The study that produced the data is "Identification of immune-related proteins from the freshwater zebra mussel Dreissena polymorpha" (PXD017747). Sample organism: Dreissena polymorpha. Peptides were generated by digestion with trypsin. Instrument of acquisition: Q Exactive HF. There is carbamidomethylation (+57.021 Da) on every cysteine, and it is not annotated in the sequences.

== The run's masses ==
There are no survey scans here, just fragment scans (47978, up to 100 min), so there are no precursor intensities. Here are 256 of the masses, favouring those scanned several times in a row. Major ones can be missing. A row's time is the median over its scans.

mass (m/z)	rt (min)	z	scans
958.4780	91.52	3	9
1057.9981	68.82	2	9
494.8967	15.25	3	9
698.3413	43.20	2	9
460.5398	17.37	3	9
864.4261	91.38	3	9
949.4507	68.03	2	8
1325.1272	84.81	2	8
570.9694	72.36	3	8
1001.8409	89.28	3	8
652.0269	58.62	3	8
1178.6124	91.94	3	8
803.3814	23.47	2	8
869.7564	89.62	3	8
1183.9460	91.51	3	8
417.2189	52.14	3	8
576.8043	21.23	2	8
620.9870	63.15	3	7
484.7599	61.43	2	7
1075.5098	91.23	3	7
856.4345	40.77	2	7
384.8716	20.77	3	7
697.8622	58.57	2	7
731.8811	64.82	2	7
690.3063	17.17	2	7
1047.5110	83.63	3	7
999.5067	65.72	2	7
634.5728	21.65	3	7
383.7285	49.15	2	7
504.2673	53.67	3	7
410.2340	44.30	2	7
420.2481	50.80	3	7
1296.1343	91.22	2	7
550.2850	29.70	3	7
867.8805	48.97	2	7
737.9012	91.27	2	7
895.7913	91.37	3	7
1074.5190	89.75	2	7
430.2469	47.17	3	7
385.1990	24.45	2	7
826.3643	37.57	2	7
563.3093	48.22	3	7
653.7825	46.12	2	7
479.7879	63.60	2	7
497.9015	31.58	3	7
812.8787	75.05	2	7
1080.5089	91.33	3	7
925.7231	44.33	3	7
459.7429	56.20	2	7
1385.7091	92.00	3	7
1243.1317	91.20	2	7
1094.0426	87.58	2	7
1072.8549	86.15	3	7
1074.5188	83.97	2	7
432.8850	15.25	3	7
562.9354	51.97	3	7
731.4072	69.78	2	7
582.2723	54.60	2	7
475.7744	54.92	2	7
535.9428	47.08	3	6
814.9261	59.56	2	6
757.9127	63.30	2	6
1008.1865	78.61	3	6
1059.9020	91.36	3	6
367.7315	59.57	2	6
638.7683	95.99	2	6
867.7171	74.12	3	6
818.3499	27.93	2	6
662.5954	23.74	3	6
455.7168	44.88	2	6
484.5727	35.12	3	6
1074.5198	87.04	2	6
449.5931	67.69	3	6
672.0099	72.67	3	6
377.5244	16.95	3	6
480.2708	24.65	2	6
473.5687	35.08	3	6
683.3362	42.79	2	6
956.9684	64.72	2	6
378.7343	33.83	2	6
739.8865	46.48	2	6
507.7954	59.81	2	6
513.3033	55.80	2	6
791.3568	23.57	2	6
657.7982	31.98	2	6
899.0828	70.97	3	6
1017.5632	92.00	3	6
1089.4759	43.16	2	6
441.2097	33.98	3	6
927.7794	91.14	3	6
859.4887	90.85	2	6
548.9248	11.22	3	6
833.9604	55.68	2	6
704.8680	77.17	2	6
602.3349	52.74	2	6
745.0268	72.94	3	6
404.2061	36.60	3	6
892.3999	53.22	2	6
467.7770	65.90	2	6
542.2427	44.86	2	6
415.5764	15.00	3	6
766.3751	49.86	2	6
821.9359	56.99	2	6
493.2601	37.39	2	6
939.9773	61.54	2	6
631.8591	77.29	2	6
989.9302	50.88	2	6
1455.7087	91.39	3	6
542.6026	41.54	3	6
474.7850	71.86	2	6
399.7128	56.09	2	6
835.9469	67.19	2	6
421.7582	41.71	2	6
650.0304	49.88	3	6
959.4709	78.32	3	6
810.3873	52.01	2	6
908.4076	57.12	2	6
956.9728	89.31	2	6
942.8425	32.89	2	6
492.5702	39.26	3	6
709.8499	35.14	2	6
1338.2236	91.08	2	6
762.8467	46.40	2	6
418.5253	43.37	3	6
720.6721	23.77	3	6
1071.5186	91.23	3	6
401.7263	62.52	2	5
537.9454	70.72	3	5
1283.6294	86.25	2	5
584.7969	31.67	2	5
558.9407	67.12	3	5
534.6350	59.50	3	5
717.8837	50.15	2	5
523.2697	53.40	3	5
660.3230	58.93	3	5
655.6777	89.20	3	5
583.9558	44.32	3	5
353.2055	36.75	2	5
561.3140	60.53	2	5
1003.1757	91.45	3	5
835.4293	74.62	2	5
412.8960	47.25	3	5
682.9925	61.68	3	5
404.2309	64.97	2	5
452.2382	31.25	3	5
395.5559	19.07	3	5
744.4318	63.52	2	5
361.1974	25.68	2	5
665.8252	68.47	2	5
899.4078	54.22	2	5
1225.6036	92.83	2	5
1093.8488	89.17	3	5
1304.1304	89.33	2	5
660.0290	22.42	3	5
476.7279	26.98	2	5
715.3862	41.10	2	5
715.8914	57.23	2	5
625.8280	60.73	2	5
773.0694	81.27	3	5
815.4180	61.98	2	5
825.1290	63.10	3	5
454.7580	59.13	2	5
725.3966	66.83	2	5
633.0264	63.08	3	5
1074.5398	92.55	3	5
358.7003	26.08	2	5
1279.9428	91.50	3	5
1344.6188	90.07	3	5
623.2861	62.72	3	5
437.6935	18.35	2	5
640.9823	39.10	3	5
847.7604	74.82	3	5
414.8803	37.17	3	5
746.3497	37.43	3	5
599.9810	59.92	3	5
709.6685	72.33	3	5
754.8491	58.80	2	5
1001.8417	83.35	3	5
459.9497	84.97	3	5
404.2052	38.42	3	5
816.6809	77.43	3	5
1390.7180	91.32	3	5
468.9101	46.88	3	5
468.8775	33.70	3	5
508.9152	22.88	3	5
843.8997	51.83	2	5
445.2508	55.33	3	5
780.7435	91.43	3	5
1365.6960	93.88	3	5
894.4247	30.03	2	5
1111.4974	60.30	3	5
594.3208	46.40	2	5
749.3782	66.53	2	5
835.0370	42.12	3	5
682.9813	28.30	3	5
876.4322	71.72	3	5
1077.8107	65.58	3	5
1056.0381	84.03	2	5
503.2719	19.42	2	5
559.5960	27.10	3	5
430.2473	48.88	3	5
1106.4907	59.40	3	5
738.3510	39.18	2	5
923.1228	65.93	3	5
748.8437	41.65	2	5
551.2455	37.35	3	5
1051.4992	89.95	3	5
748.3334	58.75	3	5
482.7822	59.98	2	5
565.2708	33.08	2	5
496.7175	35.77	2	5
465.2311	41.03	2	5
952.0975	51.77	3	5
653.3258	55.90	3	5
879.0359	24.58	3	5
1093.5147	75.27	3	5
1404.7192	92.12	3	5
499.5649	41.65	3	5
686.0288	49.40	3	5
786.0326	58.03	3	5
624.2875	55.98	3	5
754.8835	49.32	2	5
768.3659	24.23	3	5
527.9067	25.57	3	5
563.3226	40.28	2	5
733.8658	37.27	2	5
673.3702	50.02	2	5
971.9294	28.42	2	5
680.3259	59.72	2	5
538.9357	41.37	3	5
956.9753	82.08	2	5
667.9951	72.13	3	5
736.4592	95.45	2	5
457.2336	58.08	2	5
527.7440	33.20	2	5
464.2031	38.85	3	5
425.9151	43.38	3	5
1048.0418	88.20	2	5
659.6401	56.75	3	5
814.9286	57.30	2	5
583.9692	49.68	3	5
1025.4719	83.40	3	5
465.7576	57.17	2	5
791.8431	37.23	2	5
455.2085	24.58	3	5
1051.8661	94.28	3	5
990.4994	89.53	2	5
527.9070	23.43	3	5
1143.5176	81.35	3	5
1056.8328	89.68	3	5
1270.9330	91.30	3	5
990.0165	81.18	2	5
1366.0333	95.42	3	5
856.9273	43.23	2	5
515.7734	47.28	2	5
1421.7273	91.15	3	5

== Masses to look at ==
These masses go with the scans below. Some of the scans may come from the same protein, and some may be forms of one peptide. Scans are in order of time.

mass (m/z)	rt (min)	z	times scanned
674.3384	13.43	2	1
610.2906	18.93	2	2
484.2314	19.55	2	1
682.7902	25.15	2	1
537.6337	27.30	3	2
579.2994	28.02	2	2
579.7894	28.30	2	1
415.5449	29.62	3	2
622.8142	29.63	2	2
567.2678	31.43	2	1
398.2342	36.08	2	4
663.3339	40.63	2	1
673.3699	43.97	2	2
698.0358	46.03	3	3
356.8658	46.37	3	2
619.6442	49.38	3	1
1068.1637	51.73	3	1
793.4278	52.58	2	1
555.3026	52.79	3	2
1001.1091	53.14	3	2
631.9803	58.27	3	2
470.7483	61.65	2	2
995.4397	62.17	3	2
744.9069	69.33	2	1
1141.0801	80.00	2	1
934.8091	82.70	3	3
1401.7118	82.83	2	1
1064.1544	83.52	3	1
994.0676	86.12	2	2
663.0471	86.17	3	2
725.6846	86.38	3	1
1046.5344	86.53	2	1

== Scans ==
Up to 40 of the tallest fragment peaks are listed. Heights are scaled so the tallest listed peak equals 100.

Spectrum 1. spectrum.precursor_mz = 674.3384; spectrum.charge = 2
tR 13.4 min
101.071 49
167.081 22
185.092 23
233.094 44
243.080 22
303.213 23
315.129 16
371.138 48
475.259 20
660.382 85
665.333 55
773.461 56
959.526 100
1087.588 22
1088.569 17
Candidate: EMQGELGKGDRK
ID confidence: 99%
Protein: NTR domain-containing protein (DPMN_187031, A0A9D4DN93)
Annotated peaks:
| m/z | ion |
|---|---|
| 101.071 | immonium Q |
| 233.094 | a2+ |
| 243.080 | b2-H2O+ |
| 303.213 | y2+ |
| 315.129 | int(QGE) |
| 371.138 | b3-H2O+ |
| 475.259 | y4+ |
| 660.382 | y6+ |
| 665.333 | parent-H2O++ |
| 773.461 | y7+ |
| 959.526 | y9+ |
| 1087.588 | y10+ |

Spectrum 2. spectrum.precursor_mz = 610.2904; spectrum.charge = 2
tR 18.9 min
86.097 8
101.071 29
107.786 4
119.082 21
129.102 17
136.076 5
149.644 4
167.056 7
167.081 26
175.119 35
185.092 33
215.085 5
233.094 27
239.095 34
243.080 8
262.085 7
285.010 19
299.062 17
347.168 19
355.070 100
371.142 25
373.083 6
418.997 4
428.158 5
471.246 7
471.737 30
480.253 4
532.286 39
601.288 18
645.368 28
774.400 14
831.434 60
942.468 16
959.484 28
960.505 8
Against scan 1, this peptide measures about 128.10 Da lighter. Moved by the same mass: scan 1's y2+ to 175.119 (y1+ here), y4+ to 347.168 (y3+ here), y6+ to 532.286 (y5+ here), y7+ to 645.368 (y6+ here), y9+ to 831.434 (y8+ here).
Candidate: EMQGELGKGDR
ID confidence: 99%
Protein: NTR domain-containing protein (DPMN_187031, A0A9D4DN93)
Annotated peaks:
| m/z | ion |
|---|---|
| 86.097 | immonium L/I |
| 101.071 | immonium Q |
| 175.119 | y1+ |
| 233.094 | a2+ |
| 243.080 | b2-H2O+ |
| 347.168 | y3+ |
| 371.142 | b3-H2O+ |
| 428.158 | b4-H2O+ |
| 471.246 | y9-H2O++ |
| 471.737 | y9-NH3++ |
| 480.253 | y9++ |
| 532.286 | y5+ |
| 601.288 | parent-H2O++ |
| 645.368 | y6+ |
| 774.400 | y7+ |
| 831.434 | y8+ |
| 942.468 | y9-NH3+ |
| 959.484 | y9+ |

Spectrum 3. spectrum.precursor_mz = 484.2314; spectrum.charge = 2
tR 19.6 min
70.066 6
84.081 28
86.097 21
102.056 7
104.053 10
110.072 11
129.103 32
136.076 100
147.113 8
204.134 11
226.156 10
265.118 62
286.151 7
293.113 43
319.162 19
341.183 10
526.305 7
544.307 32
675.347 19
Candidate: YEMPKDGK
ID confidence: 99%
Protein: NTR domain-containing protein (DPMN_187031, A0A9D4DN93)
Annotated peaks:
| m/z | ion |
|---|---|
| 70.066 | immonium P |
| 84.081 | immonium K-NH3 |
| 102.056 | immonium E |
| 104.053 | immonium M |
| 129.103 | y1-H2O+ |
| 136.076 | immonium Y |
| 147.113 | y1+ |
| 204.134 | y2+ |
| 226.156 | int(PK) |
| 265.118 | a2+ |
| 293.113 | b2+ |
| 319.162 | y3+ |
| 341.183 | int(PKD) |
| 544.307 | y5+ |
| 675.347 | y6+ |

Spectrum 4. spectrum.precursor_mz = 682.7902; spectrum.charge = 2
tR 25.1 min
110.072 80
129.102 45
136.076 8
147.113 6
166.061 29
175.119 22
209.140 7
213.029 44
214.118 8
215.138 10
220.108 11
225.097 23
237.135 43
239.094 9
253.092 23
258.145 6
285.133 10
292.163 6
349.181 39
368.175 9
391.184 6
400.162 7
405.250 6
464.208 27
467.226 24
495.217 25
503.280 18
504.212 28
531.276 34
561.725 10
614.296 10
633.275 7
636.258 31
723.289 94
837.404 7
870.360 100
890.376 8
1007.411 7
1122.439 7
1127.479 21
Candidate: LEDHFSGDDSSR
ID confidence: 99%
Protein: NTR domain-containing protein (DPMN_187031, A0A9D4DN93)
Annotated peaks:
| m/z | ion |
|---|---|
| 110.072 | immonium H |
| 175.119 | y1+ |
| 215.138 | a2+ |
| 225.097 | int(DH-CO) |
| 253.092 | int(DH) |
| 285.133 | int(HF) |
| 349.181 | y3+ |
| 400.162 | int(DHF) |
| 464.208 | y4+ |
| 467.226 | a4+ |
| 495.217 | b4+ |
| 504.212 | y9++ |
| 561.725 | y10++ |
| 636.258 | y6+ |
| 723.289 | y7+ |
| 870.360 | y8+ |
| 1007.411 | y9+ |
| 1122.439 | y10+ |

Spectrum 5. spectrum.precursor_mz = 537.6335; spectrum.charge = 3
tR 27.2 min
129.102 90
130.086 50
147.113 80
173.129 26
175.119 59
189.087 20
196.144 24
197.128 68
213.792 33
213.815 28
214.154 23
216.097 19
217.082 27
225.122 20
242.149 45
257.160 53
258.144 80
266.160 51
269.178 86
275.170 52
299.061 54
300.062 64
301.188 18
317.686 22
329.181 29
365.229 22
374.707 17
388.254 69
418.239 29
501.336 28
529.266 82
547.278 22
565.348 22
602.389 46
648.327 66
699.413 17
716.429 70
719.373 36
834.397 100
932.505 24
Candidate: HKVTVNSENTLLQK
ID confidence: 99%
Protein: NTR domain-containing protein (DPMN_187031, A0A9D4DN93)
Annotated peaks:
| m/z | ion |
|---|---|
| 129.102 | y1-H2O+ |
| 130.086 | y1-NH3+ |
| 147.113 | y1+ |
| 257.160 | y2-H2O+ |
| 258.144 | y2-NH3+ |
| 266.160 | b2+ |
| 275.170 | y2+ |
| 329.181 | int(NTL) |
| 365.229 | b3+ |
| 374.707 | b7-H2O++ |
| 388.254 | y3+ |
| 501.336 | y4+ |
| 565.348 | b5+ |
| 602.389 | y5+ |
| 699.413 | y6-NH3+ |
| 716.429 | y6+ |
| 932.505 | y8+ |

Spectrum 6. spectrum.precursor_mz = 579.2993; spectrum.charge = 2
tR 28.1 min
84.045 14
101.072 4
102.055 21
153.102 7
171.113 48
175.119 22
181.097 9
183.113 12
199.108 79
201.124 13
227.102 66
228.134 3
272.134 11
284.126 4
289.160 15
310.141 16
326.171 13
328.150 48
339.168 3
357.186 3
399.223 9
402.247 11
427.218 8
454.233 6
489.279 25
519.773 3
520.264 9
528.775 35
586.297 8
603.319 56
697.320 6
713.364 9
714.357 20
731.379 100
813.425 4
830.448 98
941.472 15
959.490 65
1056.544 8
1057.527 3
Candidate: TPEVQNSINR
ID confidence: 99%
Protein: NTR domain-containing protein (DPMN_187031, A0A9D4DN93)
Annotated peaks:
| m/z | ion |
|---|---|
| 84.045 | immonium E-H2O |
| 101.072 | immonium Q |
| 102.055 | immonium E |
| 171.113 | a2+ |
| 175.119 | y1+ |
| 181.097 | b2-H2O+ |
| 183.113 | int(SI-H2O) |
| 199.108 | b2+ |
| 201.124 | int(SI) |
| 227.102 | int(PE) |
| 228.134 | int(VQ) |
| 272.134 | y2-NH3+ |
| 289.160 | y2+ |
| 310.141 | b3-H2O+ |
| 326.171 | int(PEV) |
| 328.150 | b3+ |
| 357.186 | y6-H2O++ |
| 399.223 | a4+ |
| 402.247 | y3+ |
| 427.218 | b4+ |
| 454.233 | int(PEVQ) |
| 489.279 | y4+ |
| 519.773 | y9-H2O++ |
| 520.264 | y9-NH3++ |
| 528.775 | y9++ |
| 586.297 | y5-NH3+ |
| 603.319 | y5+ |
| 713.364 | y6-H2O+ |
| 714.357 | y6-NH3+ |
| 731.379 | y6+ |
| 813.425 | y7-NH3+ |
| 830.448 | y7+ |
| 941.472 | y8-H2O+ |
| 959.490 | y8+ |
| 1056.544 | y9+ |

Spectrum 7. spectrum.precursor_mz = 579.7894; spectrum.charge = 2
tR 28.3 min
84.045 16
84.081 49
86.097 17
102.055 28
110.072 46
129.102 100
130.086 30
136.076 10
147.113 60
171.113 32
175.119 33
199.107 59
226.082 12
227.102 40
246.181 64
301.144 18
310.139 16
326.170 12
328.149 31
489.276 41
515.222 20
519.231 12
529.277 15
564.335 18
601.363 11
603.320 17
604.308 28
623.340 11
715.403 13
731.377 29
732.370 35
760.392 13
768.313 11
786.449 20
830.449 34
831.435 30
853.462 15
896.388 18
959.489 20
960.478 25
Relative to scan 6, this peptide measures about 0.98 Da heavier. The peaks in common include that scan's b2+, b3+, y1+ and y4+. Moved by the same mass, divided by the ion's charge: scan 6's y5+ to 604.308, y6+ to 732.370, y7+ to 831.435, y8+ to 960.478, y9++ to 529.277.
Candidate: TPEVQN(+0.98)SINR
ID confidence: 85%
Runners-up: TPEVQ(+0.98)NSINR (prob. 10%)
Localization is not certain.
Protein: NTR domain-containing protein (DPMN_187031, A0A9D4DN93)
Annotated peaks, taking the likeliest candidate:
| m/z | ion |
|---|---|
| 84.045 | immonium E-H2O |
| 86.097 | immonium L/I |
| 102.055 | immonium E |
| 171.113 | a2+ |
| 175.119 | y1+ |
| 199.107 | b2+ |
| 310.139 | b3-H2O+ |
| 326.170 | int(PEV) |
| 328.149 | b3+ |
| 489.276 | y4+ |
| 529.277 | y9++ |
| 604.308 | y5+ |
| 732.370 | y6+ |
| 831.435 | y7+ |
| 960.478 | y8+ |

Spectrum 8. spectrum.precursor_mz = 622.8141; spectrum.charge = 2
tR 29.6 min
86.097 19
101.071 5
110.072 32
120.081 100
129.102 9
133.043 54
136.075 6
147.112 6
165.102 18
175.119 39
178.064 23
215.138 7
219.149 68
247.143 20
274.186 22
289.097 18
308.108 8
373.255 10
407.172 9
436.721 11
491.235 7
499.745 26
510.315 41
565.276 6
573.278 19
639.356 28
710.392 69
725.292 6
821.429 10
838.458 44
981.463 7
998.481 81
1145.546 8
Candidate: VFCQAEHVVR
ID confidence: 99%
Protein: NTR domain-containing protein (DPMN_187031, A0A9D4DN93)
Annotated peaks:
| m/z | ion |
|---|---|
| 101.071 | immonium Q |
| 110.072 | immonium H |
| 120.081 | immonium F |
| 133.043 | immonium C(cam) |
| 175.119 | y1+ |
| 219.149 | a2+ |
| 247.143 | b2+ |
| 274.186 | y2+ |
| 289.097 | int(CQ) |
| 308.108 | int(FC) |
| 373.255 | y3+ |
| 407.172 | b3+ |
| 491.235 | y8-NH3++ |
| 499.745 | y8++ |
| 510.315 | y4+ |
| 573.278 | y9++ |
| 639.356 | y5+ |
| 710.392 | y6+ |
| 821.429 | y7-NH3+ |
| 838.458 | y7+ |
| 981.463 | y8-NH3+ |
| 998.481 | y8+ |
| 1145.546 | y9+ |

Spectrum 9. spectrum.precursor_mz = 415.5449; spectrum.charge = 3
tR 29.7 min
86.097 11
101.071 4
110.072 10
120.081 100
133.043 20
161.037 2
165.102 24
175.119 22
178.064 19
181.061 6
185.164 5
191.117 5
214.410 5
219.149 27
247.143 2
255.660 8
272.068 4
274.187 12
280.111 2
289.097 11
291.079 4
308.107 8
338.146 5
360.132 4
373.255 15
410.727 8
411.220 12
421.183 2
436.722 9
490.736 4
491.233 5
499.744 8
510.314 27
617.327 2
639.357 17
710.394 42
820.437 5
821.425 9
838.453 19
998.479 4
The same neutral mass as scan 8, at another charge and at about the same time. The peaks in common include scan 8's y2+, y3+, y4+, y5+, y6+, y7+, y8+ and y8++.
Candidate: VFCQAEHVVR
ID confidence: 99%
Protein: NTR domain-containing protein (DPMN_187031, A0A9D4DN93)
Annotated peaks:
| m/z | ion |
|---|---|
| 101.071 | immonium Q |
| 110.072 | immonium H |
| 120.081 | immonium F |
| 133.043 | immonium C(cam) |
| 175.119 | y1+ |
| 219.149 | a2+ |
| 247.143 | b2+ |
| 255.660 | y4++ |
| 274.187 | y2+ |
| 280.111 | int(FC-CO) |
| 289.097 | int(CQ) |
| 308.107 | int(FC) |
| 338.146 | int(AEH) |
| 360.132 | int(CQA) |
| 373.255 | y3+ |
| 410.727 | y7-H2O++ |
| 411.220 | y7-NH3++ |
| 490.736 | y8-H2O++ |
| 491.233 | y8-NH3++ |
| 499.744 | y8++ |
| 510.314 | y4+ |
| 639.357 | y5+ |
| 710.394 | y6+ |
| 820.437 | y7-H2O+ |
| 821.425 | y7-NH3+ |
| 838.453 | y7+ |
| 998.479 | y8+ |

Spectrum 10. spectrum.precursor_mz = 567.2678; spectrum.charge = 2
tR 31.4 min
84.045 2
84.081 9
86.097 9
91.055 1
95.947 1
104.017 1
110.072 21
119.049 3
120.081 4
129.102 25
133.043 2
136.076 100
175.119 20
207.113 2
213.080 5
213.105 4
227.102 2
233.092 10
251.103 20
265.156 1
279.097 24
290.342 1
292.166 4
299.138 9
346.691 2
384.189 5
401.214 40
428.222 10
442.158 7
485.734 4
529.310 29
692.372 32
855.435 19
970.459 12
Candidate: YDYYKPER
ID confidence: 99%
Protein: NTR domain-containing protein (DPMN_187031, A0A9D4DN93)
Annotated peaks:
| m/z | ion |
|---|---|
| 84.045 | immonium E-H2O |
| 84.081 | immonium K-NH3 |
| 136.076 | immonium Y |
| 175.119 | y1+ |
| 227.102 | int(PE) |
| 251.103 | a2+ |
| 265.156 | y4++ |
| 279.097 | b2+ |
| 292.166 | int(YK) |
| 346.691 | y5++ |
| 384.189 | y3-NH3+ |
| 401.214 | y3+ |
| 428.222 | y6++ |
| 442.158 | b3+ |
| 485.734 | y7++ |
| 529.310 | y4+ |
| 692.372 | y5+ |
| 855.435 | y6+ |
| 970.459 | y7+ |

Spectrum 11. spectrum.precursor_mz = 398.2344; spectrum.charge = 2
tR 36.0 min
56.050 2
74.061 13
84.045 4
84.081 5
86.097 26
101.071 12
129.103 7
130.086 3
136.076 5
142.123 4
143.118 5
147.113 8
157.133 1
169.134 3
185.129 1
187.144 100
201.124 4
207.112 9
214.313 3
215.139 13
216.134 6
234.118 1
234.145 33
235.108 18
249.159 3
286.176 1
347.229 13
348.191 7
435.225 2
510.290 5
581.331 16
Candidate: TLAYISK
ID confidence: 99%
Protein: NTR domain-containing protein (DPMN_187031, A0A9D4DN93)
Annotated peaks:
| m/z | ion |
|---|---|
| 74.061 | a1+ |
| 84.081 | immonium K-NH3 |
| 86.097 | immonium L/I |
| 129.103 | y1-H2O+ |
| 130.086 | y1-NH3+ |
| 136.076 | immonium Y |
| 147.113 | y1+ |
| 157.133 | int(LA-CO) |
| 185.129 | int(LA) |
| 187.144 | a2+ |
| 201.124 | int(IS) |
| 207.112 | int(AY-CO) |
| 215.139 | b2+ |
| 216.134 | y2-H2O+ |
| 234.145 | y2+ |
| 235.108 | int(AY) |
| 286.176 | b3+ |
| 347.229 | y3+ |
| 348.191 | int(LAY) |
| 435.225 | int(AYIS) |
| 510.290 | y4+ |
| 581.331 | y5+ |

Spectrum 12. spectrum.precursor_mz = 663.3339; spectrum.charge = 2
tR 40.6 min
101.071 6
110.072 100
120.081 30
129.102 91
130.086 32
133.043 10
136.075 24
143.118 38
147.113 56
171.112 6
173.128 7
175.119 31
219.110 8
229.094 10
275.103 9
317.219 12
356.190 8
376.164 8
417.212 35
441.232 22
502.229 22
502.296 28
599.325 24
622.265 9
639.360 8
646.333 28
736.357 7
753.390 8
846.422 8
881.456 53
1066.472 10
Candidate: (-17.03)-QYGIGANHGQGIK
ID confidence: 99%
Protein: NTR domain-containing protein (DPMN_187031, A0A9D4DN93)
Annotated peaks:
| m/z | ion |
|---|---|
| 101.071 | immonium Q |
| 110.072 | immonium H |
| 129.102 | y1-H2O+ |
| 130.086 | y1-NH3+ |
| 136.075 | immonium Y |
| 143.118 | int(GI-CO) |
| 147.113 | y1+ |
| 171.112 | int(GI) |
| 275.103 | b2+ |
| 317.219 | y3+ |
| 356.190 | int(IGAN) |
| 441.232 | y9++ |
| 502.229 | b5+ |
| 502.296 | y5+ |
| 639.360 | y6+ |
| 753.390 | y7+ |
| 881.456 | y9+ |
| 1066.472 | b11+ |

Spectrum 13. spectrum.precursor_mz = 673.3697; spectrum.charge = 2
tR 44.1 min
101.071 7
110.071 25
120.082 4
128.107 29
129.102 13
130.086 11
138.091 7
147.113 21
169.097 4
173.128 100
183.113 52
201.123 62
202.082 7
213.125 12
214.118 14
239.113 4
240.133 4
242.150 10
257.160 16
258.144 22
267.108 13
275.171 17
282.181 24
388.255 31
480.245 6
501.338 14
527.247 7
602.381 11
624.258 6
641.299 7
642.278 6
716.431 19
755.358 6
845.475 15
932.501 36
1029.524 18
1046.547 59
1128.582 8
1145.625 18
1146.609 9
Against scan 5, the neutral mass is about 265.15 Da lighter. The peaks in common include that scan's y1+, y2+, y3+, y4+, y5+, y6+ and y8+.
Candidate: VTVNSENTLLQK
ID confidence: 99%
Protein: NTR domain-containing protein (DPMN_187031, A0A9D4DN93)
Annotated peaks:
| m/z | ion |
|---|---|
| 101.071 | immonium Q |
| 129.102 | y1-H2O+ |
| 130.086 | y1-NH3+ |
| 147.113 | y1+ |
| 173.128 | a2+ |
| 183.113 | b2-H2O+ |
| 201.123 | b2+ |
| 202.082 | int(NS) |
| 214.118 | int(VN) |
| 242.150 | int(LQ) |
| 257.160 | y2-H2O+ |
| 258.144 | y2-NH3+ |
| 275.171 | y2+ |
| 282.181 | b3-H2O+ |
| 388.255 | y3+ |
| 501.338 | y4+ |
| 602.381 | y5+ |
| 716.431 | y6+ |
| 845.475 | y7+ |
| 932.501 | y8+ |
| 1029.524 | y9-NH3+ |
| 1046.547 | y9+ |
| 1128.582 | y10-NH3+ |
| 1145.625 | y10+ |

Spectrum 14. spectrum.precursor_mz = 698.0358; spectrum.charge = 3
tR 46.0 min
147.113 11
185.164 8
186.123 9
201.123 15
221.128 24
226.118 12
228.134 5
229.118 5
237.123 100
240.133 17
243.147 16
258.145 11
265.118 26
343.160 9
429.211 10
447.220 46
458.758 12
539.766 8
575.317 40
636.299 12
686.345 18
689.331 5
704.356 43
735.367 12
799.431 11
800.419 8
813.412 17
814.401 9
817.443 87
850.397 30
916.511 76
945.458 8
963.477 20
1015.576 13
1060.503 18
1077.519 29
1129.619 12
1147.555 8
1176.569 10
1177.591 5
Candidate: TYNKEVDLNVVIEKGNEK
ID confidence: 99%
Protein: NTR domain-containing protein (DPMN_187031, A0A9D4DN93)
Annotated peaks:
| m/z | ion |
|---|---|
| 147.113 | y1+ |
| 186.123 | int(KG) |
| 201.123 | int(EV-CO) |
| 228.134 | int(LN) |
| 229.118 | int(EV) |
| 237.123 | a2+ |
| 243.147 | int(NK) |
| 258.145 | y2-H2O+ |
| 265.118 | b2+ |
| 343.160 | int(DLN) |
| 429.211 | y4-H2O+ |
| 447.220 | y4+ |
| 458.758 | y8++ |
| 575.317 | y5+ |
| 636.299 | b5+ |
| 686.345 | y6-H2O+ |
| 704.356 | y6+ |
| 735.367 | b6+ |
| 799.431 | y7-H2O+ |
| 800.419 | y7-NH3+ |
| 817.443 | y7+ |
| 850.397 | b7+ |
| 916.511 | y8+ |
| 945.458 | b8-H2O+ |
| 963.477 | b8+ |
| 1015.576 | y9+ |
| 1060.503 | b9-NH3+ |
| 1077.519 | b9+ |
| 1129.619 | y10+ |

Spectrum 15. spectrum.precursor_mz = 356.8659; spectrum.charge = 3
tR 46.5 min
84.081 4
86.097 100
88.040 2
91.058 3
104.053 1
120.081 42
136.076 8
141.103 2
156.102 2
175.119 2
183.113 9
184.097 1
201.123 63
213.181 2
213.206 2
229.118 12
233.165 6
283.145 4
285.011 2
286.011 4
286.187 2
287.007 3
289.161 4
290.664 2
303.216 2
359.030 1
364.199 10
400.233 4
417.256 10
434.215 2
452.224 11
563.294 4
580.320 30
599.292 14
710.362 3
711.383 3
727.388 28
Candidate: IDLFYNRK
ID confidence: 90%
Protein: NTR domain-containing protein (DPMN_187031, A0A9D4DN93)
Annotated peaks:
| m/z | ion |
|---|---|
| 84.081 | immonium K-NH3 |
| 86.097 | immonium L/I |
| 88.040 | immonium D |
| 120.081 | immonium F |
| 136.076 | immonium Y |
| 201.123 | a2+ |
| 229.118 | b2+ |
| 286.187 | y2-NH3+ |
| 290.664 | y4++ |
| 303.216 | y2+ |
| 364.199 | y5++ |
| 400.233 | y3-NH3+ |
| 417.256 | y3+ |
| 434.215 | int(YNR) |
| 563.294 | y4-NH3+ |
| 580.320 | y4+ |
| 710.362 | y5-NH3+ |
| 727.388 | y5+ |

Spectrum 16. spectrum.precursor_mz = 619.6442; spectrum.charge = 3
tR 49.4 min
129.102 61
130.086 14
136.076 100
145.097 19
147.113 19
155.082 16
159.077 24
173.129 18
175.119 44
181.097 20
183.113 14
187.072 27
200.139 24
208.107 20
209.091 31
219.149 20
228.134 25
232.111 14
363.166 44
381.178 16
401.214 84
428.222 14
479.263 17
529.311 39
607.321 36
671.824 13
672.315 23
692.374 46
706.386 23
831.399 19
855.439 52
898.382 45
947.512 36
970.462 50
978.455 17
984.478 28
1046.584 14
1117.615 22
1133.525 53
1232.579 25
Compared with scan 10, the neutral mass is about 723.39 Da heavier. Recurring here: that scan's y1+, y3+, y4+, y5+, y6+, y6++ and y7+.
Candidate: QPATVQVYDYYKPER
ID confidence: 99%
Protein: NTR domain-containing protein (DPMN_187031, A0A9D4DN93)
Annotated peaks:
| m/z | ion |
|---|---|
| 136.076 | immonium Y |
| 175.119 | y1+ |
| 200.139 | int(VQ-CO) |
| 208.107 | b2-H2O+ |
| 209.091 | b2-NH3+ |
| 228.134 | int(VQ) |
| 381.178 | b4-NH3+ |
| 401.214 | y3+ |
| 428.222 | y6++ |
| 479.263 | b5-H2O+ |
| 529.311 | y4+ |
| 607.321 | b6-H2O+ |
| 671.824 | y10-H2O++ |
| 672.315 | y10-NH3++ |
| 692.374 | y5+ |
| 706.386 | b7-H2O+ |
| 855.439 | y6+ |
| 970.462 | y7+ |
| 984.478 | b9-H2O+ |
| 1133.525 | y8+ |
| 1232.579 | y9+ |

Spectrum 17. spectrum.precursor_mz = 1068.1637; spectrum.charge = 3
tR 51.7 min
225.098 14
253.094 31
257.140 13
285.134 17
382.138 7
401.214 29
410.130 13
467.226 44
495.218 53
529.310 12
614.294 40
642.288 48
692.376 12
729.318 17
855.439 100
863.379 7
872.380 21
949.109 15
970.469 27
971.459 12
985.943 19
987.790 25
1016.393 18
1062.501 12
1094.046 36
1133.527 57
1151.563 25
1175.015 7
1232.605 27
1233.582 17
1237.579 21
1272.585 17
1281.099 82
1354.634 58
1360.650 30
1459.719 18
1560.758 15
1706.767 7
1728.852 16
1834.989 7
Against scan 16, the neutral mass is about 1345.56 Da heavier. Recurring here: that scan's y3+, y4+, y5+, y6+, y7+, y8+ and y9+.
Candidate: LEDHFSGDDSSRQPATVQVYDYYKPER
ID confidence: 99%
Protein: NTR domain-containing protein (DPMN_187031, A0A9D4DN93)
Annotated peaks:
| m/z | ion |
|---|---|
| 225.098 | int(DH-CO) |
| 253.094 | int(DH) |
| 257.140 | int(HF-CO) |
| 285.134 | int(HF) |
| 382.138 | int(EDH) |
| 401.214 | y3+ |
| 467.226 | a4+ |
| 495.218 | b4+ |
| 529.310 | y4+ |
| 614.294 | a5+ |
| 642.288 | b5+ |
| 692.376 | y5+ |
| 729.318 | b6+ |
| 855.439 | y6+ |
| 863.379 | b16-H2O++ |
| 872.380 | b16++ |
| 949.109 | y24+++ |
| 970.469 | y7+ |
| 985.943 | b18++ |
| 1016.393 | b9+ |
| 1062.501 | parent-NH3+++ |
| 1094.046 | y18++ |
| 1133.527 | y8+ |
| 1151.563 | y19++ |
| 1232.605 | y9+ |
| 1237.579 | y21++ |
| 1272.585 | y22-NH3++ |
| 1281.099 | y22++ |
| 1354.634 | y23++ |
| 1360.650 | y10+ |
| 1459.719 | y11+ |
| 1560.758 | y12+ |
| 1728.852 | y14+ |

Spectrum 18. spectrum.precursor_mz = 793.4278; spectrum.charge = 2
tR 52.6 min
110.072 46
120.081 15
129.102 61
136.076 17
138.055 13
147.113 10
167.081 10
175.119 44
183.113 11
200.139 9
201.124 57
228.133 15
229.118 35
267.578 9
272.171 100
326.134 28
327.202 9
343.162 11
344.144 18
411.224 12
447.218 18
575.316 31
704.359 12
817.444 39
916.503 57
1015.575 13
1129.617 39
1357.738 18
Relative to scan 14, this peptide measures about 506.24 Da lighter. The peaks in common include scan 14's y1+, y4+, y5+, y6+, y7+, y8+, y9+ and y10+. Moved by the same mass: scan 14's b6+ to 229.118 (b2+ here), b7+ to 344.144 (b3+ here).
Candidate: EVDLNVVIEKGNEK
ID confidence: 99%
Protein: NTR domain-containing protein (DPMN_187031, A0A9D4DN93)
Annotated peaks:
| m/z | ion |
|---|---|
| 129.102 | y1-H2O+ |
| 147.113 | y1+ |
| 200.139 | int(LN-CO) |
| 201.124 | a2+ |
| 228.133 | int(LN) |
| 229.118 | b2+ |
| 326.134 | b3-H2O+ |
| 327.202 | int(LNV) |
| 343.162 | int(DLN) |
| 344.144 | b3+ |
| 447.218 | y4+ |
| 575.316 | y5+ |
| 704.359 | y6+ |
| 817.444 | y7+ |
| 916.503 | y8+ |
| 1015.575 | y9+ |
| 1129.617 | y10+ |
| 1357.738 | y12+ |

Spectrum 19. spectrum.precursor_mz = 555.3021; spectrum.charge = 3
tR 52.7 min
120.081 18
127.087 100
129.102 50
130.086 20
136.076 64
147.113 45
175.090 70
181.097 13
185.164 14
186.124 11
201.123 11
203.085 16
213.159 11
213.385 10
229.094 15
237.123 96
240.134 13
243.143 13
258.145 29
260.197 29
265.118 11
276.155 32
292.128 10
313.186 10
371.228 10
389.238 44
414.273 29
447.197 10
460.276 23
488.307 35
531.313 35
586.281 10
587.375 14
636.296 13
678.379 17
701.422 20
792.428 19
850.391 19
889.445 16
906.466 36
Compared with scan 14, the neutral mass is about 428.20 Da lighter. The peaks in common include that scan's b2+, b5+, b7+ and y1+. Moved by the same mass: that scan's y6+ to 276.155 (y2+ here), y7+ to 389.238 (y3+ here), y8+ to 488.307 (y4+ here), y9+ to 587.375 (y5+ here), y10+ to 701.422 (y6+ here).
Candidate: TYNKEVDLNVVIEK
ID confidence: 99%
Protein: NTR domain-containing protein (DPMN_187031, A0A9D4DN93)
Annotated peaks:
| m/z | ion |
|---|---|
| 129.102 | y1-H2O+ |
| 130.086 | y1-NH3+ |
| 136.076 | immonium Y |
| 147.113 | y1+ |
| 185.164 | int(VI-CO) |
| 213.159 | int(VI) |
| 237.123 | a2+ |
| 243.143 | int(NK) |
| 258.145 | y2-H2O+ |
| 265.118 | b2+ |
| 276.155 | y2+ |
| 313.186 | int(NVV) |
| 371.228 | y3-H2O+ |
| 389.238 | y3+ |
| 488.307 | y4+ |
| 587.375 | y5+ |
| 636.296 | b5+ |
| 701.422 | y6+ |
| 850.391 | b7+ |
Apparently also in the isolation window: AMNNFAAELK (2+, m/z 554.78): b2+ 203.085, y2+ 260.197, y4+ 460.276, y5+ 531.313, y6+ 678.379, y7+ 792.428, y8+ 906.466

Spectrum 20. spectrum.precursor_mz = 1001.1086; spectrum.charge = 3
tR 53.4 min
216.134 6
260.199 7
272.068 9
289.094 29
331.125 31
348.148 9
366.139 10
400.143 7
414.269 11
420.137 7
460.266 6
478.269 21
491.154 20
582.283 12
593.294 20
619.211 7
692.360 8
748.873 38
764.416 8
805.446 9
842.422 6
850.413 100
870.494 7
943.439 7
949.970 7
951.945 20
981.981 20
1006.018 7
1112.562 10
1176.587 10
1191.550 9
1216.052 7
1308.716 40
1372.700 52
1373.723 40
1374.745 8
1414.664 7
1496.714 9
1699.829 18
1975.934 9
Candidate: SDQCQCMQSQCSKPVNQELVDM(+15.99)ALK with an M+1 precursor
ID confidence: 90%
Protein: NTR domain-containing protein (DPMN_187031, A0A9D4DN93)
Annotated peaks:
| m/z | ion |
|---|---|
| 260.199 | y2+ |
| 331.125 | b3+ |
| 414.269 | y4-CH4SO+ |
| 420.137 | int(QCM) |
| 478.269 | y4+ |
| 491.154 | b4+ |
| 593.294 | y5+ |
| 619.211 | b5+ |
| 692.360 | y6+ |
| 805.446 | y7+ |
| 870.494 | y8-CH4SO+ |
| 981.981 | y17++ |
| 1176.587 | y10+ |
| 1191.550 | y20++ |
| 1308.716 | y12-CH4SO+ |
| 1372.700 | y12+ |

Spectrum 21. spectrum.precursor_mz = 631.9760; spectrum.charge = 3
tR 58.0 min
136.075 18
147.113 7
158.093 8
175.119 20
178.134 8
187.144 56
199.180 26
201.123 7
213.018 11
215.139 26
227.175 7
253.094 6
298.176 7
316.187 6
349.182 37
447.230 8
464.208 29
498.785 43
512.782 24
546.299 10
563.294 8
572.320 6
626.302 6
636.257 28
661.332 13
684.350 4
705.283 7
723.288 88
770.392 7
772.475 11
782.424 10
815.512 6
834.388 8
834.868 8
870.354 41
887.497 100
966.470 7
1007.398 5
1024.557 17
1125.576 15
Compared with scan 4, the neutral mass is about 529.34 Da heavier. Recurring here: scan 4's y1+, y3+, y4+, y6+, y7+ and y8+. Moved by the same mass: that scan's b4+ to 1024.557 (b8+ here).
Candidate: LIFRLEDHFSGDDSSR
ID confidence: 99%
Protein: NTR domain-containing protein (DPMN_187031, A0A9D4DN93)
Annotated peaks:
| m/z | ion |
|---|---|
| 158.093 | y1-NH3+ |
| 175.119 | y1+ |
| 199.180 | a2+ |
| 227.175 | b2+ |
| 253.094 | int(DH) |
| 349.182 | y3+ |
| 464.208 | y4+ |
| 512.782 | b8++ |
| 546.299 | int(FRLE) |
| 626.302 | parent-NH3+++ |
| 636.257 | y6+ |
| 705.283 | y7-H2O+ |
| 723.288 | y7+ |
| 772.475 | b6+ |
| 870.354 | y8+ |
| 887.497 | b7+ |
| 1024.557 | b8+ |

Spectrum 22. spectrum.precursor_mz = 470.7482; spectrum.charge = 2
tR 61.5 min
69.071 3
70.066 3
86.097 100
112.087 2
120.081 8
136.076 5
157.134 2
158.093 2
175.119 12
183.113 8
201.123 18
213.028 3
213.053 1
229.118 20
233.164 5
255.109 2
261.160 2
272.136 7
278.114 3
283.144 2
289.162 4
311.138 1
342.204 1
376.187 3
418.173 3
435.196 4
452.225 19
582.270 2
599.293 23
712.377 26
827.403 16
Against scan 15, the neutral mass is about 128.09 Da lighter. Recurring here: scan 15's b2+. Shifted by that mass: scan 15's y2+ to 175.119 (y1+ here), y3+ to 289.162 (y2+ here), y4+ to 452.225 (y3+ here), y5+ to 599.293 (y4+ here).
Candidate: IDLFYNR
ID confidence: 99%
Protein: NTR domain-containing protein (DPMN_187031, A0A9D4DN93)
Annotated peaks:
| m/z | ion |
|---|---|
| 86.097 | immonium L/I |
| 112.087 | immonium R-NH3 |
| 120.081 | immonium F |
| 136.076 | immonium Y |
| 158.093 | y1-NH3+ |
| 175.119 | y1+ |
| 201.123 | a2+ |
| 229.118 | b2+ |
| 233.164 | int(LF-CO) |
| 261.160 | int(LF) |
| 272.136 | y2-NH3+ |
| 278.114 | int(YN) |
| 283.144 | int(FY-CO) |
| 289.162 | y2+ |
| 311.138 | int(FY) |
| 342.204 | b3+ |
| 376.187 | int(DLF) |
| 435.196 | y3-NH3+ |
| 452.225 | y3+ |
| 582.270 | y4-NH3+ |
| 599.293 | y4+ |
| 712.377 | y5+ |
| 827.403 | y6+ |

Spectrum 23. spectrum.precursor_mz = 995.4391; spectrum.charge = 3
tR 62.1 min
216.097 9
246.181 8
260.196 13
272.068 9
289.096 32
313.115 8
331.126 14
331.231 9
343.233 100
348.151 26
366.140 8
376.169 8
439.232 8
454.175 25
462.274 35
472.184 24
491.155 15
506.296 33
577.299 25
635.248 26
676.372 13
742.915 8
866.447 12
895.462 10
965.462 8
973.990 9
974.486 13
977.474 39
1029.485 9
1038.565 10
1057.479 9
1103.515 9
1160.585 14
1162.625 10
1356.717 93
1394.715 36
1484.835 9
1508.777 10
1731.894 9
Candidate: SDQCQCMQSQCSKPVNQELVDMALK
ID confidence: 99%
Protein: NTR domain-containing protein (DPMN_187031, A0A9D4DN93)
Annotated peaks:
| m/z | ion |
|---|---|
| 260.196 | y2+ |
| 313.115 | b3-H2O+ |
| 331.126 | b3+ |
| 331.231 | y3+ |
| 439.232 | int(PVNQ) |
| 462.274 | y4+ |
| 491.155 | b4+ |
| 577.299 | y5+ |
| 676.372 | y6+ |
| 742.915 | y13++ |
| 866.447 | y15++ |
| 965.462 | y17-NH3++ |
| 973.990 | y17++ |
| 974.486 | y17++ isotope |
| 1029.485 | y18-NH3++ |
| 1160.585 | y10+ |
| 1356.717 | y12+ |
| 1484.835 | y13+ |
| 1731.894 | y15+ |

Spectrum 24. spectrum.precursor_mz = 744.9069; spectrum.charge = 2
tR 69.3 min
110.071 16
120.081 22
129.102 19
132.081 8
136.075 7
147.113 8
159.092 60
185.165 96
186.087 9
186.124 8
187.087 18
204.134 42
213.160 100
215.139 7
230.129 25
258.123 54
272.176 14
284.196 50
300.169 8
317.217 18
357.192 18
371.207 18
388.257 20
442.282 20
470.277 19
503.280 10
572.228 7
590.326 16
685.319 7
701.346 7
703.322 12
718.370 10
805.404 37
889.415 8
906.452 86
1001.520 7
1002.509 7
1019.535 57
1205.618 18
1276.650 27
Candidate: IVAWLTSQSDAIGK
ID confidence: 99%
Protein: NTR domain-containing protein (DPMN_187031, A0A9D4DN93)
Annotated peaks:
| m/z | ion |
|---|---|
| 129.102 | y1-H2O+ |
| 147.113 | y1+ |
| 159.092 | immonium W |
| 185.165 | a2+ |
| 186.124 | y2-H2O+ |
| 204.134 | y2+ |
| 213.160 | b2+ |
| 215.139 | int(LT) |
| 230.129 | int(AW-CO) |
| 258.123 | int(AW) |
| 272.176 | int(WL-CO) |
| 284.196 | b3+ |
| 300.169 | int(WL) |
| 317.217 | y3+ |
| 357.192 | int(VAW) |
| 371.207 | int(AWL) |
| 388.257 | y4+ |
| 442.282 | a4+ |
| 470.277 | b4+ |
| 503.280 | y5+ |
| 701.346 | y7-NH3+ |
| 718.370 | y7+ |
| 805.404 | y8+ |
| 906.452 | y9+ |
| 1001.520 | y10-H2O+ |
| 1002.509 | y10-NH3+ |
| 1019.535 | y10+ |
| 1205.618 | y11+ |
| 1276.650 | y12+ |

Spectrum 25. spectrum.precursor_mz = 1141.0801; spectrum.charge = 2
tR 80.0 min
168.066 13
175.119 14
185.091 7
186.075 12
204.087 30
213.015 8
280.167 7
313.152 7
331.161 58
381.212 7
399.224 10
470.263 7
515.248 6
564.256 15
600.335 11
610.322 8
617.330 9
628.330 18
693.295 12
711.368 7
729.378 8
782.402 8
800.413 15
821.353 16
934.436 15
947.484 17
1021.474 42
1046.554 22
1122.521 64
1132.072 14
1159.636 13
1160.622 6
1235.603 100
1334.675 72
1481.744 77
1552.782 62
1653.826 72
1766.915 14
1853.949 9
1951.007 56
Candidate: KSDPSLTAFVLTSLQECTQR
ID confidence: 99%
Protein: NTR domain-containing protein (DPMN_187031, A0A9D4DN93)
Annotated peaks:
| m/z | ion |
|---|---|
| 175.119 | y1+ |
| 185.091 | int(PS) |
| 313.152 | b3-H2O+ |
| 331.161 | b3+ |
| 399.224 | int(PSLT) |
| 470.263 | int(PSLTA) |
| 515.248 | b5+ |
| 564.256 | y4+ |
| 600.335 | a6+ |
| 610.322 | b6-H2O+ |
| 617.330 | int(PSLTAF) |
| 628.330 | b6+ |
| 693.295 | y5+ |
| 711.368 | b7-H2O+ |
| 729.378 | b7+ |
| 782.402 | b8-H2O+ |
| 800.413 | b8+ |
| 821.353 | y6+ |
| 934.436 | y7+ |
| 947.484 | b9+ |
| 1021.474 | y8+ |
| 1046.554 | b10+ |
| 1122.521 | y9+ |
| 1132.072 | parent-H2O++ |
| 1159.636 | b11+ |
| 1235.603 | y10+ |
| 1334.675 | y11+ |
| 1481.744 | y12+ |
| 1552.782 | y13+ |
| 1653.826 | y14+ |
| 1766.915 | y15+ |
| 1853.949 | y16+ |
| 1951.007 | y17+ |

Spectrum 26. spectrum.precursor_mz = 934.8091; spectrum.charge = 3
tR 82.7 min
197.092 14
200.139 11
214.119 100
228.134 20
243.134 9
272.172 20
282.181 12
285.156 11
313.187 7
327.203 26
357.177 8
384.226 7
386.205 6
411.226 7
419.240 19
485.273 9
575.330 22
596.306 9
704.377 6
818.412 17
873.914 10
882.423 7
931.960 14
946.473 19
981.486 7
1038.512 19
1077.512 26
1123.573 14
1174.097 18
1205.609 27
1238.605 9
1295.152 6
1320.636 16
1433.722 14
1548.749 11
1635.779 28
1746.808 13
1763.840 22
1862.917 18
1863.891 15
Candidate: VNLETGINVVQSDLDKMQNEGVFPR
ID confidence: 99%
Protein: NTR domain-containing protein (DPMN_187031, A0A9D4DN93)
Annotated peaks:
| m/z | ion |
|---|---|
| 197.092 | b2-NH3+ |
| 200.139 | int(NL-CO) |
| 214.119 | b2+ |
| 228.134 | int(NL) |
| 243.134 | int(LE) |
| 272.172 | y2+ |
| 285.156 | int(GIN) |
| 313.187 | int(NVV) |
| 327.203 | b3+ |
| 357.177 | int(NLE) |
| 384.226 | int(GINV) |
| 386.205 | int(TGIN) |
| 419.240 | y3+ |
| 575.330 | y5+ |
| 596.306 | b6-H2O+ |
| 704.377 | y6+ |
| 818.412 | y7+ |
| 873.914 | y15-NH3++ |
| 882.423 | y15++ |
| 931.960 | y16++ |
| 946.473 | y8+ |
| 981.486 | y17++ |
| 1038.512 | y18++ |
| 1077.512 | y9+ |
| 1123.573 | y20++ |
| 1174.097 | y21++ |
| 1205.609 | y10+ |
| 1238.605 | y22++ |
| 1295.152 | y23++ |
| 1320.636 | y11+ |
| 1433.722 | y12+ |
| 1548.749 | y13+ |
| 1635.779 | y14+ |
| 1746.808 | y15-NH3+ |
| 1763.840 | y15+ |
| 1862.917 | y16+ |

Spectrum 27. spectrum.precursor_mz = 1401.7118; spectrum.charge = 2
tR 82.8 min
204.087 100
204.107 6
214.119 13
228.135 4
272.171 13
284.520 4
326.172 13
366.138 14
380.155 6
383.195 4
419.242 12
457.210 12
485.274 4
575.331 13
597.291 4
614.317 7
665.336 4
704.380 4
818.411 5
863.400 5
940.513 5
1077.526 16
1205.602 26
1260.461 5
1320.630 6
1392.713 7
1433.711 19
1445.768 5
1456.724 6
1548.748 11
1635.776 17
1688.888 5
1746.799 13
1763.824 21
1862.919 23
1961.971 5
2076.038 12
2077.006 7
Same neutral mass as scan 26, at another charge and at about the same time. The peaks in common include that scan's y9+, y10+, y11+, y12+, y13+, y14+, y15+ and y16+.
Candidate: VNLETGINVVQSDLDKMQNEGVFPR
ID confidence: 99%
Protein: NTR domain-containing protein (DPMN_187031, A0A9D4DN93)
Annotated peaks:
| m/z | ion |
|---|---|
| 214.119 | b2+ |
| 228.135 | int(NL) |
| 272.171 | y2+ |
| 419.242 | y3+ |
| 575.331 | y5+ |
| 597.291 | b6-NH3+ |
| 614.317 | b6+ |
| 704.380 | y6+ |
| 818.411 | y7+ |
| 940.513 | b9+ |
| 1077.526 | y9+ |
| 1205.602 | y10+ |
| 1320.630 | y11+ |
| 1392.713 | parent-H2O++ |
| 1433.711 | y12+ |
| 1548.748 | y13+ |
| 1635.776 | y14+ |
| 1746.799 | y15-NH3+ |
| 1763.824 | y15+ |
| 1862.919 | y16+ |
| 1961.971 | y17+ |
| 2076.038 | y18+ |

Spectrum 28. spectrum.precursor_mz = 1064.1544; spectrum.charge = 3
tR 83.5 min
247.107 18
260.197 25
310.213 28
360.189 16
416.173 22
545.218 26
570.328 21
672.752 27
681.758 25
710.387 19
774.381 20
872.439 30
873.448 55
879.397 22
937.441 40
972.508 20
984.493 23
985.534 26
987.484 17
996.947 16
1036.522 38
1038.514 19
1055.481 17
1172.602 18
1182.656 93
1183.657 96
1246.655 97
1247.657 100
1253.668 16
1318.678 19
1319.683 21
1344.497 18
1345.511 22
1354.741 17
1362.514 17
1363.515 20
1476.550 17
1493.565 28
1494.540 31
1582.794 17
Candidate: MFNDPQGCGEQTMIYTAPIVYGM(+15.99)YFLK
ID confidence: 60%
Runners-up: something unlisted (prob. 40%)
Protein: NTR domain-containing protein (DPMN_187031, A0A9D4DN93), if the peptide is right
Annotated peaks:
| m/z | ion |
|---|---|
| 260.197 | y2+ |
| 570.328 | y4+ |
| 710.387 | y6-CH4SO+ |
| 774.381 | y6+ |
| 873.448 | y7-CH4SO+ |
| 937.441 | y7+ |
| 1036.522 | y8+ |
| 1182.656 | y10-CH4SO+ |
| 1183.657 | y10-CH4SO+ isotope |
| 1246.655 | y10+ |
| 1247.657 | y10+ isotope |
| 1354.741 | y12-CH4SO+ |

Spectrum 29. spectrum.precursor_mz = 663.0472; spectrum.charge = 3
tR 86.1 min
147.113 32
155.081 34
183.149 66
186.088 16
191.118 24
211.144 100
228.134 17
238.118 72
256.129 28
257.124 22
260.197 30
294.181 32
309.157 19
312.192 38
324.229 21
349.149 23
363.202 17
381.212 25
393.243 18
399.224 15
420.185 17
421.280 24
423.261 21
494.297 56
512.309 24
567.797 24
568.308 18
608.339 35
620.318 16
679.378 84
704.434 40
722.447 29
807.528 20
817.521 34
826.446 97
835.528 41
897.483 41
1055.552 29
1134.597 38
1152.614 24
Candidate: LPLPLTSLPGTAFANAYIK
ID confidence: 99%
Protein: NTR domain-containing protein (DPMN_187031, A0A9D4DN93)
Annotated peaks:
| m/z | ion |
|---|---|
| 147.113 | y1+ |
| 155.081 | int(PG) |
| 183.149 | a2+ |
| 186.088 | int(AN) |
| 211.144 | b2+ |
| 238.118 | int(PGT-H2O) |
| 256.129 | int(PGT) |
| 257.124 | int(ANA) |
| 260.197 | y2+ |
| 294.181 | int(PLT-H2O) |
| 312.192 | int(PLT) |
| 324.229 | b3+ |
| 349.149 | int(NAY) |
| 399.224 | int(PLTS) |
| 420.185 | int(ANAY) |
| 421.280 | b4+ |
| 423.261 | y3+ |
| 494.297 | y4+ |
| 512.309 | int(PLTSL) |
| 567.797 | y11-H2O++ |
| 608.339 | y5+ |
| 679.378 | y6+ |
| 704.434 | b7-H2O+ |
| 722.447 | b7+ |
| 807.528 | a8+ |
| 817.521 | b8-H2O+ |
| 826.446 | y7+ |
| 835.528 | b8+ |
| 897.483 | y8+ |
| 1055.552 | y10+ |
| 1134.597 | y11-H2O+ |
| 1152.614 | y11+ |

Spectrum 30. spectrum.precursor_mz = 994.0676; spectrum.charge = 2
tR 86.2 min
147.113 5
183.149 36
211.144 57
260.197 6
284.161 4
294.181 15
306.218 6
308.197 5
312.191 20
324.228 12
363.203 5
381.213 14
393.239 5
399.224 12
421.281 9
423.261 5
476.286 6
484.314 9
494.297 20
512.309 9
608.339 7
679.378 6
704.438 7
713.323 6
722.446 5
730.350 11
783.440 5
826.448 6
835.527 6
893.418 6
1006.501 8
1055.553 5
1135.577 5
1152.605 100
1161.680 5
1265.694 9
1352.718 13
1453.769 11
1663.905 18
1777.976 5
Same neutral mass as scan 29, in a different charge state and at about the same time. Recurring here: that scan's y2+, y3+, y4+, y5+, y6+, y7+, y10+ and y11+.
Candidate: LPLPLTSLPGTAFANAYIK
ID confidence: 99%
Protein: NTR domain-containing protein (DPMN_187031, A0A9D4DN93)
Annotated peaks:
| m/z | ion |
|---|---|
| 147.113 | y1+ |
| 183.149 | a2+ |
| 211.144 | b2+ |
| 260.197 | y2+ |
| 294.181 | int(PLT-H2O) |
| 306.218 | b3-H2O+ |
| 308.197 | int(PLP) |
| 312.191 | int(PLT) |
| 324.228 | b3+ |
| 399.224 | int(PLTS) |
| 421.281 | b4+ |
| 423.261 | y3+ |
| 476.286 | y4-H2O+ |
| 494.297 | y4+ |
| 512.309 | int(PLTSL) |
| 608.339 | y5+ |
| 679.378 | y6+ |
| 704.438 | b7-H2O+ |
| 722.446 | b7+ |
| 826.448 | y7+ |
| 835.527 | b8+ |
| 1055.553 | y10+ |
| 1135.577 | y11-NH3+ |
| 1152.605 | y11+ |
| 1161.680 | b12+ |
| 1265.694 | y12+ |
| 1352.718 | y13+ |
| 1453.769 | y14+ |
| 1663.905 | y16+ |

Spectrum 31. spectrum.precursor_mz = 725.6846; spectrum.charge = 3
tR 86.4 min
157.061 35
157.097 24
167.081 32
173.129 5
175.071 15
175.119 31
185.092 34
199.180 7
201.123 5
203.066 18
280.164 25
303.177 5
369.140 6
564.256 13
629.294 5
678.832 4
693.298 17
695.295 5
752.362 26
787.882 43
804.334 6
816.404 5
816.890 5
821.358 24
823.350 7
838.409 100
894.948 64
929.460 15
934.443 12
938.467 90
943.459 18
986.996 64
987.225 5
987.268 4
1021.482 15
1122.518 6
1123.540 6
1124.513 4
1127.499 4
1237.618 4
Candidate: unidentified

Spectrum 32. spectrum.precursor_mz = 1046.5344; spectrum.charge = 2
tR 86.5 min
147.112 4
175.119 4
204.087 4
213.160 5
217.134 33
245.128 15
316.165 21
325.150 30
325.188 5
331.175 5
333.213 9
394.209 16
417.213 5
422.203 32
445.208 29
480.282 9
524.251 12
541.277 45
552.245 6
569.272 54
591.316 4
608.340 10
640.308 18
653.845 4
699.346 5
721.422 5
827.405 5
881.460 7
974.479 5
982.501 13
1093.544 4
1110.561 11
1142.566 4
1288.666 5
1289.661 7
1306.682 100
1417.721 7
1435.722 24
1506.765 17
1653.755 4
Candidate: QVNPFAEPVQTCIQFSVK
ID confidence: 99%
Protein: NTR domain-containing protein (DPMN_187031, A0A9D4DN93)
Annotated peaks:
| m/z | ion |
|---|---|
| 147.112 | y1+ |
| 217.134 | int(PF-CO) |
| 245.128 | int(PF) |
| 316.165 | int(PFA) |
| 325.150 | b3-NH3+ |
| 325.188 | int(PVQ) |
| 333.213 | y3+ |
| 422.203 | b4-NH3+ |
| 445.208 | int(PFAE) |
| 480.282 | y4+ |
| 569.272 | b5-NH3+ |
| 591.316 | y5-NH3+ |
| 608.340 | y5+ |
| 640.308 | b6-NH3+ |
| 653.845 | y11++ |
| 699.346 | int(PVQTCI) |
| 721.422 | y6+ |
| 881.460 | y7+ |
| 982.501 | b9+ |
| 1093.544 | b10-NH3+ |
| 1110.561 | b10+ |
| 1288.666 | y11-H2O+ |
| 1289.661 | y11-NH3+ |
| 1306.682 | y11+ |
| 1417.721 | y12-H2O+ |
| 1435.722 | y12+ |
| 1506.765 | y13+ |

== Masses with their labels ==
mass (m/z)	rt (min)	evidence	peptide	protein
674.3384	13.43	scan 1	EMQGELGKGDRK	NTR domain-containing protein (A0A9D4DN93)
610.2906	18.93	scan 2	EMQGELGKGDR	NTR domain-containing protein (A0A9D4DN93)
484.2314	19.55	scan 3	YEMPKDGK	NTR domain-containing protein (A0A9D4DN93)
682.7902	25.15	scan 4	LEDHFSGDDSSR	NTR domain-containing protein (A0A9D4DN93)
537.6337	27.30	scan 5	HKVTVNSENTLLQK	NTR domain-containing protein (A0A9D4DN93)
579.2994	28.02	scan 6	TPEVQNSINR	NTR domain-containing protein (A0A9D4DN93)
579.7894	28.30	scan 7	TPEVQN(+0.98)SINR (site uncertain)	NTR domain-containing protein (A0A9D4DN93)
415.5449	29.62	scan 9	VFCQAEHVVR	NTR domain-containing protein (A0A9D4DN93)
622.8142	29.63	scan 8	VFCQAEHVVR	NTR domain-containing protein (A0A9D4DN93)
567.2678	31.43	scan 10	YDYYKPER	NTR domain-containing protein (A0A9D4DN93)
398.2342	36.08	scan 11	TLAYISK	NTR domain-containing protein (A0A9D4DN93)
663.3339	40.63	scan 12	(-17.03)-QYGIGANHGQGIK	NTR domain-containing protein (A0A9D4DN93)
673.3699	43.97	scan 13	VTVNSENTLLQK	NTR domain-containing protein (A0A9D4DN93)
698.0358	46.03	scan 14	TYNKEVDLNVVIEKGNEK	NTR domain-containing protein (A0A9D4DN93)
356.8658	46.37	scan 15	IDLFYNRK	NTR domain-containing protein (A0A9D4DN93)
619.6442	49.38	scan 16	QPATVQVYDYYKPER	NTR domain-containing protein (A0A9D4DN93)
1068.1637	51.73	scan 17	LEDHFSGDDSSRQPATVQVYDYYKPER	NTR domain-containing protein (A0A9D4DN93)
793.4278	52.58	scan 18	EVDLNVVIEKGNEK	NTR domain-containing protein (A0A9D4DN93)
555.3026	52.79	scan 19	TYNKEVDLNVVIEK	NTR domain-containing protein (A0A9D4DN93)
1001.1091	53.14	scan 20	SDQCQCMQSQCSKPVNQELVDM(+15.99)ALK with an M+1 precursor	NTR domain-containing protein (A0A9D4DN93)
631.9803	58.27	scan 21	LIFRLEDHFSGDDSSR	NTR domain-containing protein (A0A9D4DN93)
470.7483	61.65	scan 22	IDLFYNR	NTR domain-containing protein (A0A9D4DN93)
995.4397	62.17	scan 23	SDQCQCMQSQCSKPVNQELVDMALK	NTR domain-containing protein (A0A9D4DN93)
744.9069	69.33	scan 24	IVAWLTSQSDAIGK	NTR domain-containing protein (A0A9D4DN93)
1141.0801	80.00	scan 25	KSDPSLTAFVLTSLQECTQR	NTR domain-containing protein (A0A9D4DN93)
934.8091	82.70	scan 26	VNLETGINVVQSDLDKMQNEGVFPR	NTR domain-containing protein (A0A9D4DN93)
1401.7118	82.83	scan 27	VNLETGINVVQSDLDKMQNEGVFPR	NTR domain-containing protein (A0A9D4DN93)
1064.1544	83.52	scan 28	MFNDPQGCGEQTMIYTAPIVYGM(+15.99)YFLK (uncertain)	NTR domain-containing protein (A0A9D4DN93), if the peptide is right
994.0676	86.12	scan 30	LPLPLTSLPGTAFANAYIK	NTR domain-containing protein (A0A9D4DN93)
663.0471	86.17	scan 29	LPLPLTSLPGTAFANAYIK	NTR domain-containing protein (A0A9D4DN93)
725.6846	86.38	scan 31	not assigned	-
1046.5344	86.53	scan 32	QVNPFAEPVQTCIQFSVK	NTR domain-containing protein (A0A9D4DN93)

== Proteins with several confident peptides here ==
- Scans 1, 2, 3, 4, 5, 6, 7, 8, 9, 10, 11, 12, 13, 14, 15, 16, 17, 18, 19, 20, 21, 22, 23, 24, 25, 26, 27, 29, 30 and 32: 25 peptides of NTR domain-containing protein (DPMN_187031, A0A9D4DN93). These scans cover residues 780-798, 896-905, 916-922, 940-980, 1068-1081, 1102-1133, 1160-1167, 1226-1243, 1258-1290, 1307-1337, 1342-1354 and 1361-1385 of its 1534 residues. Scan 28 may belong here too.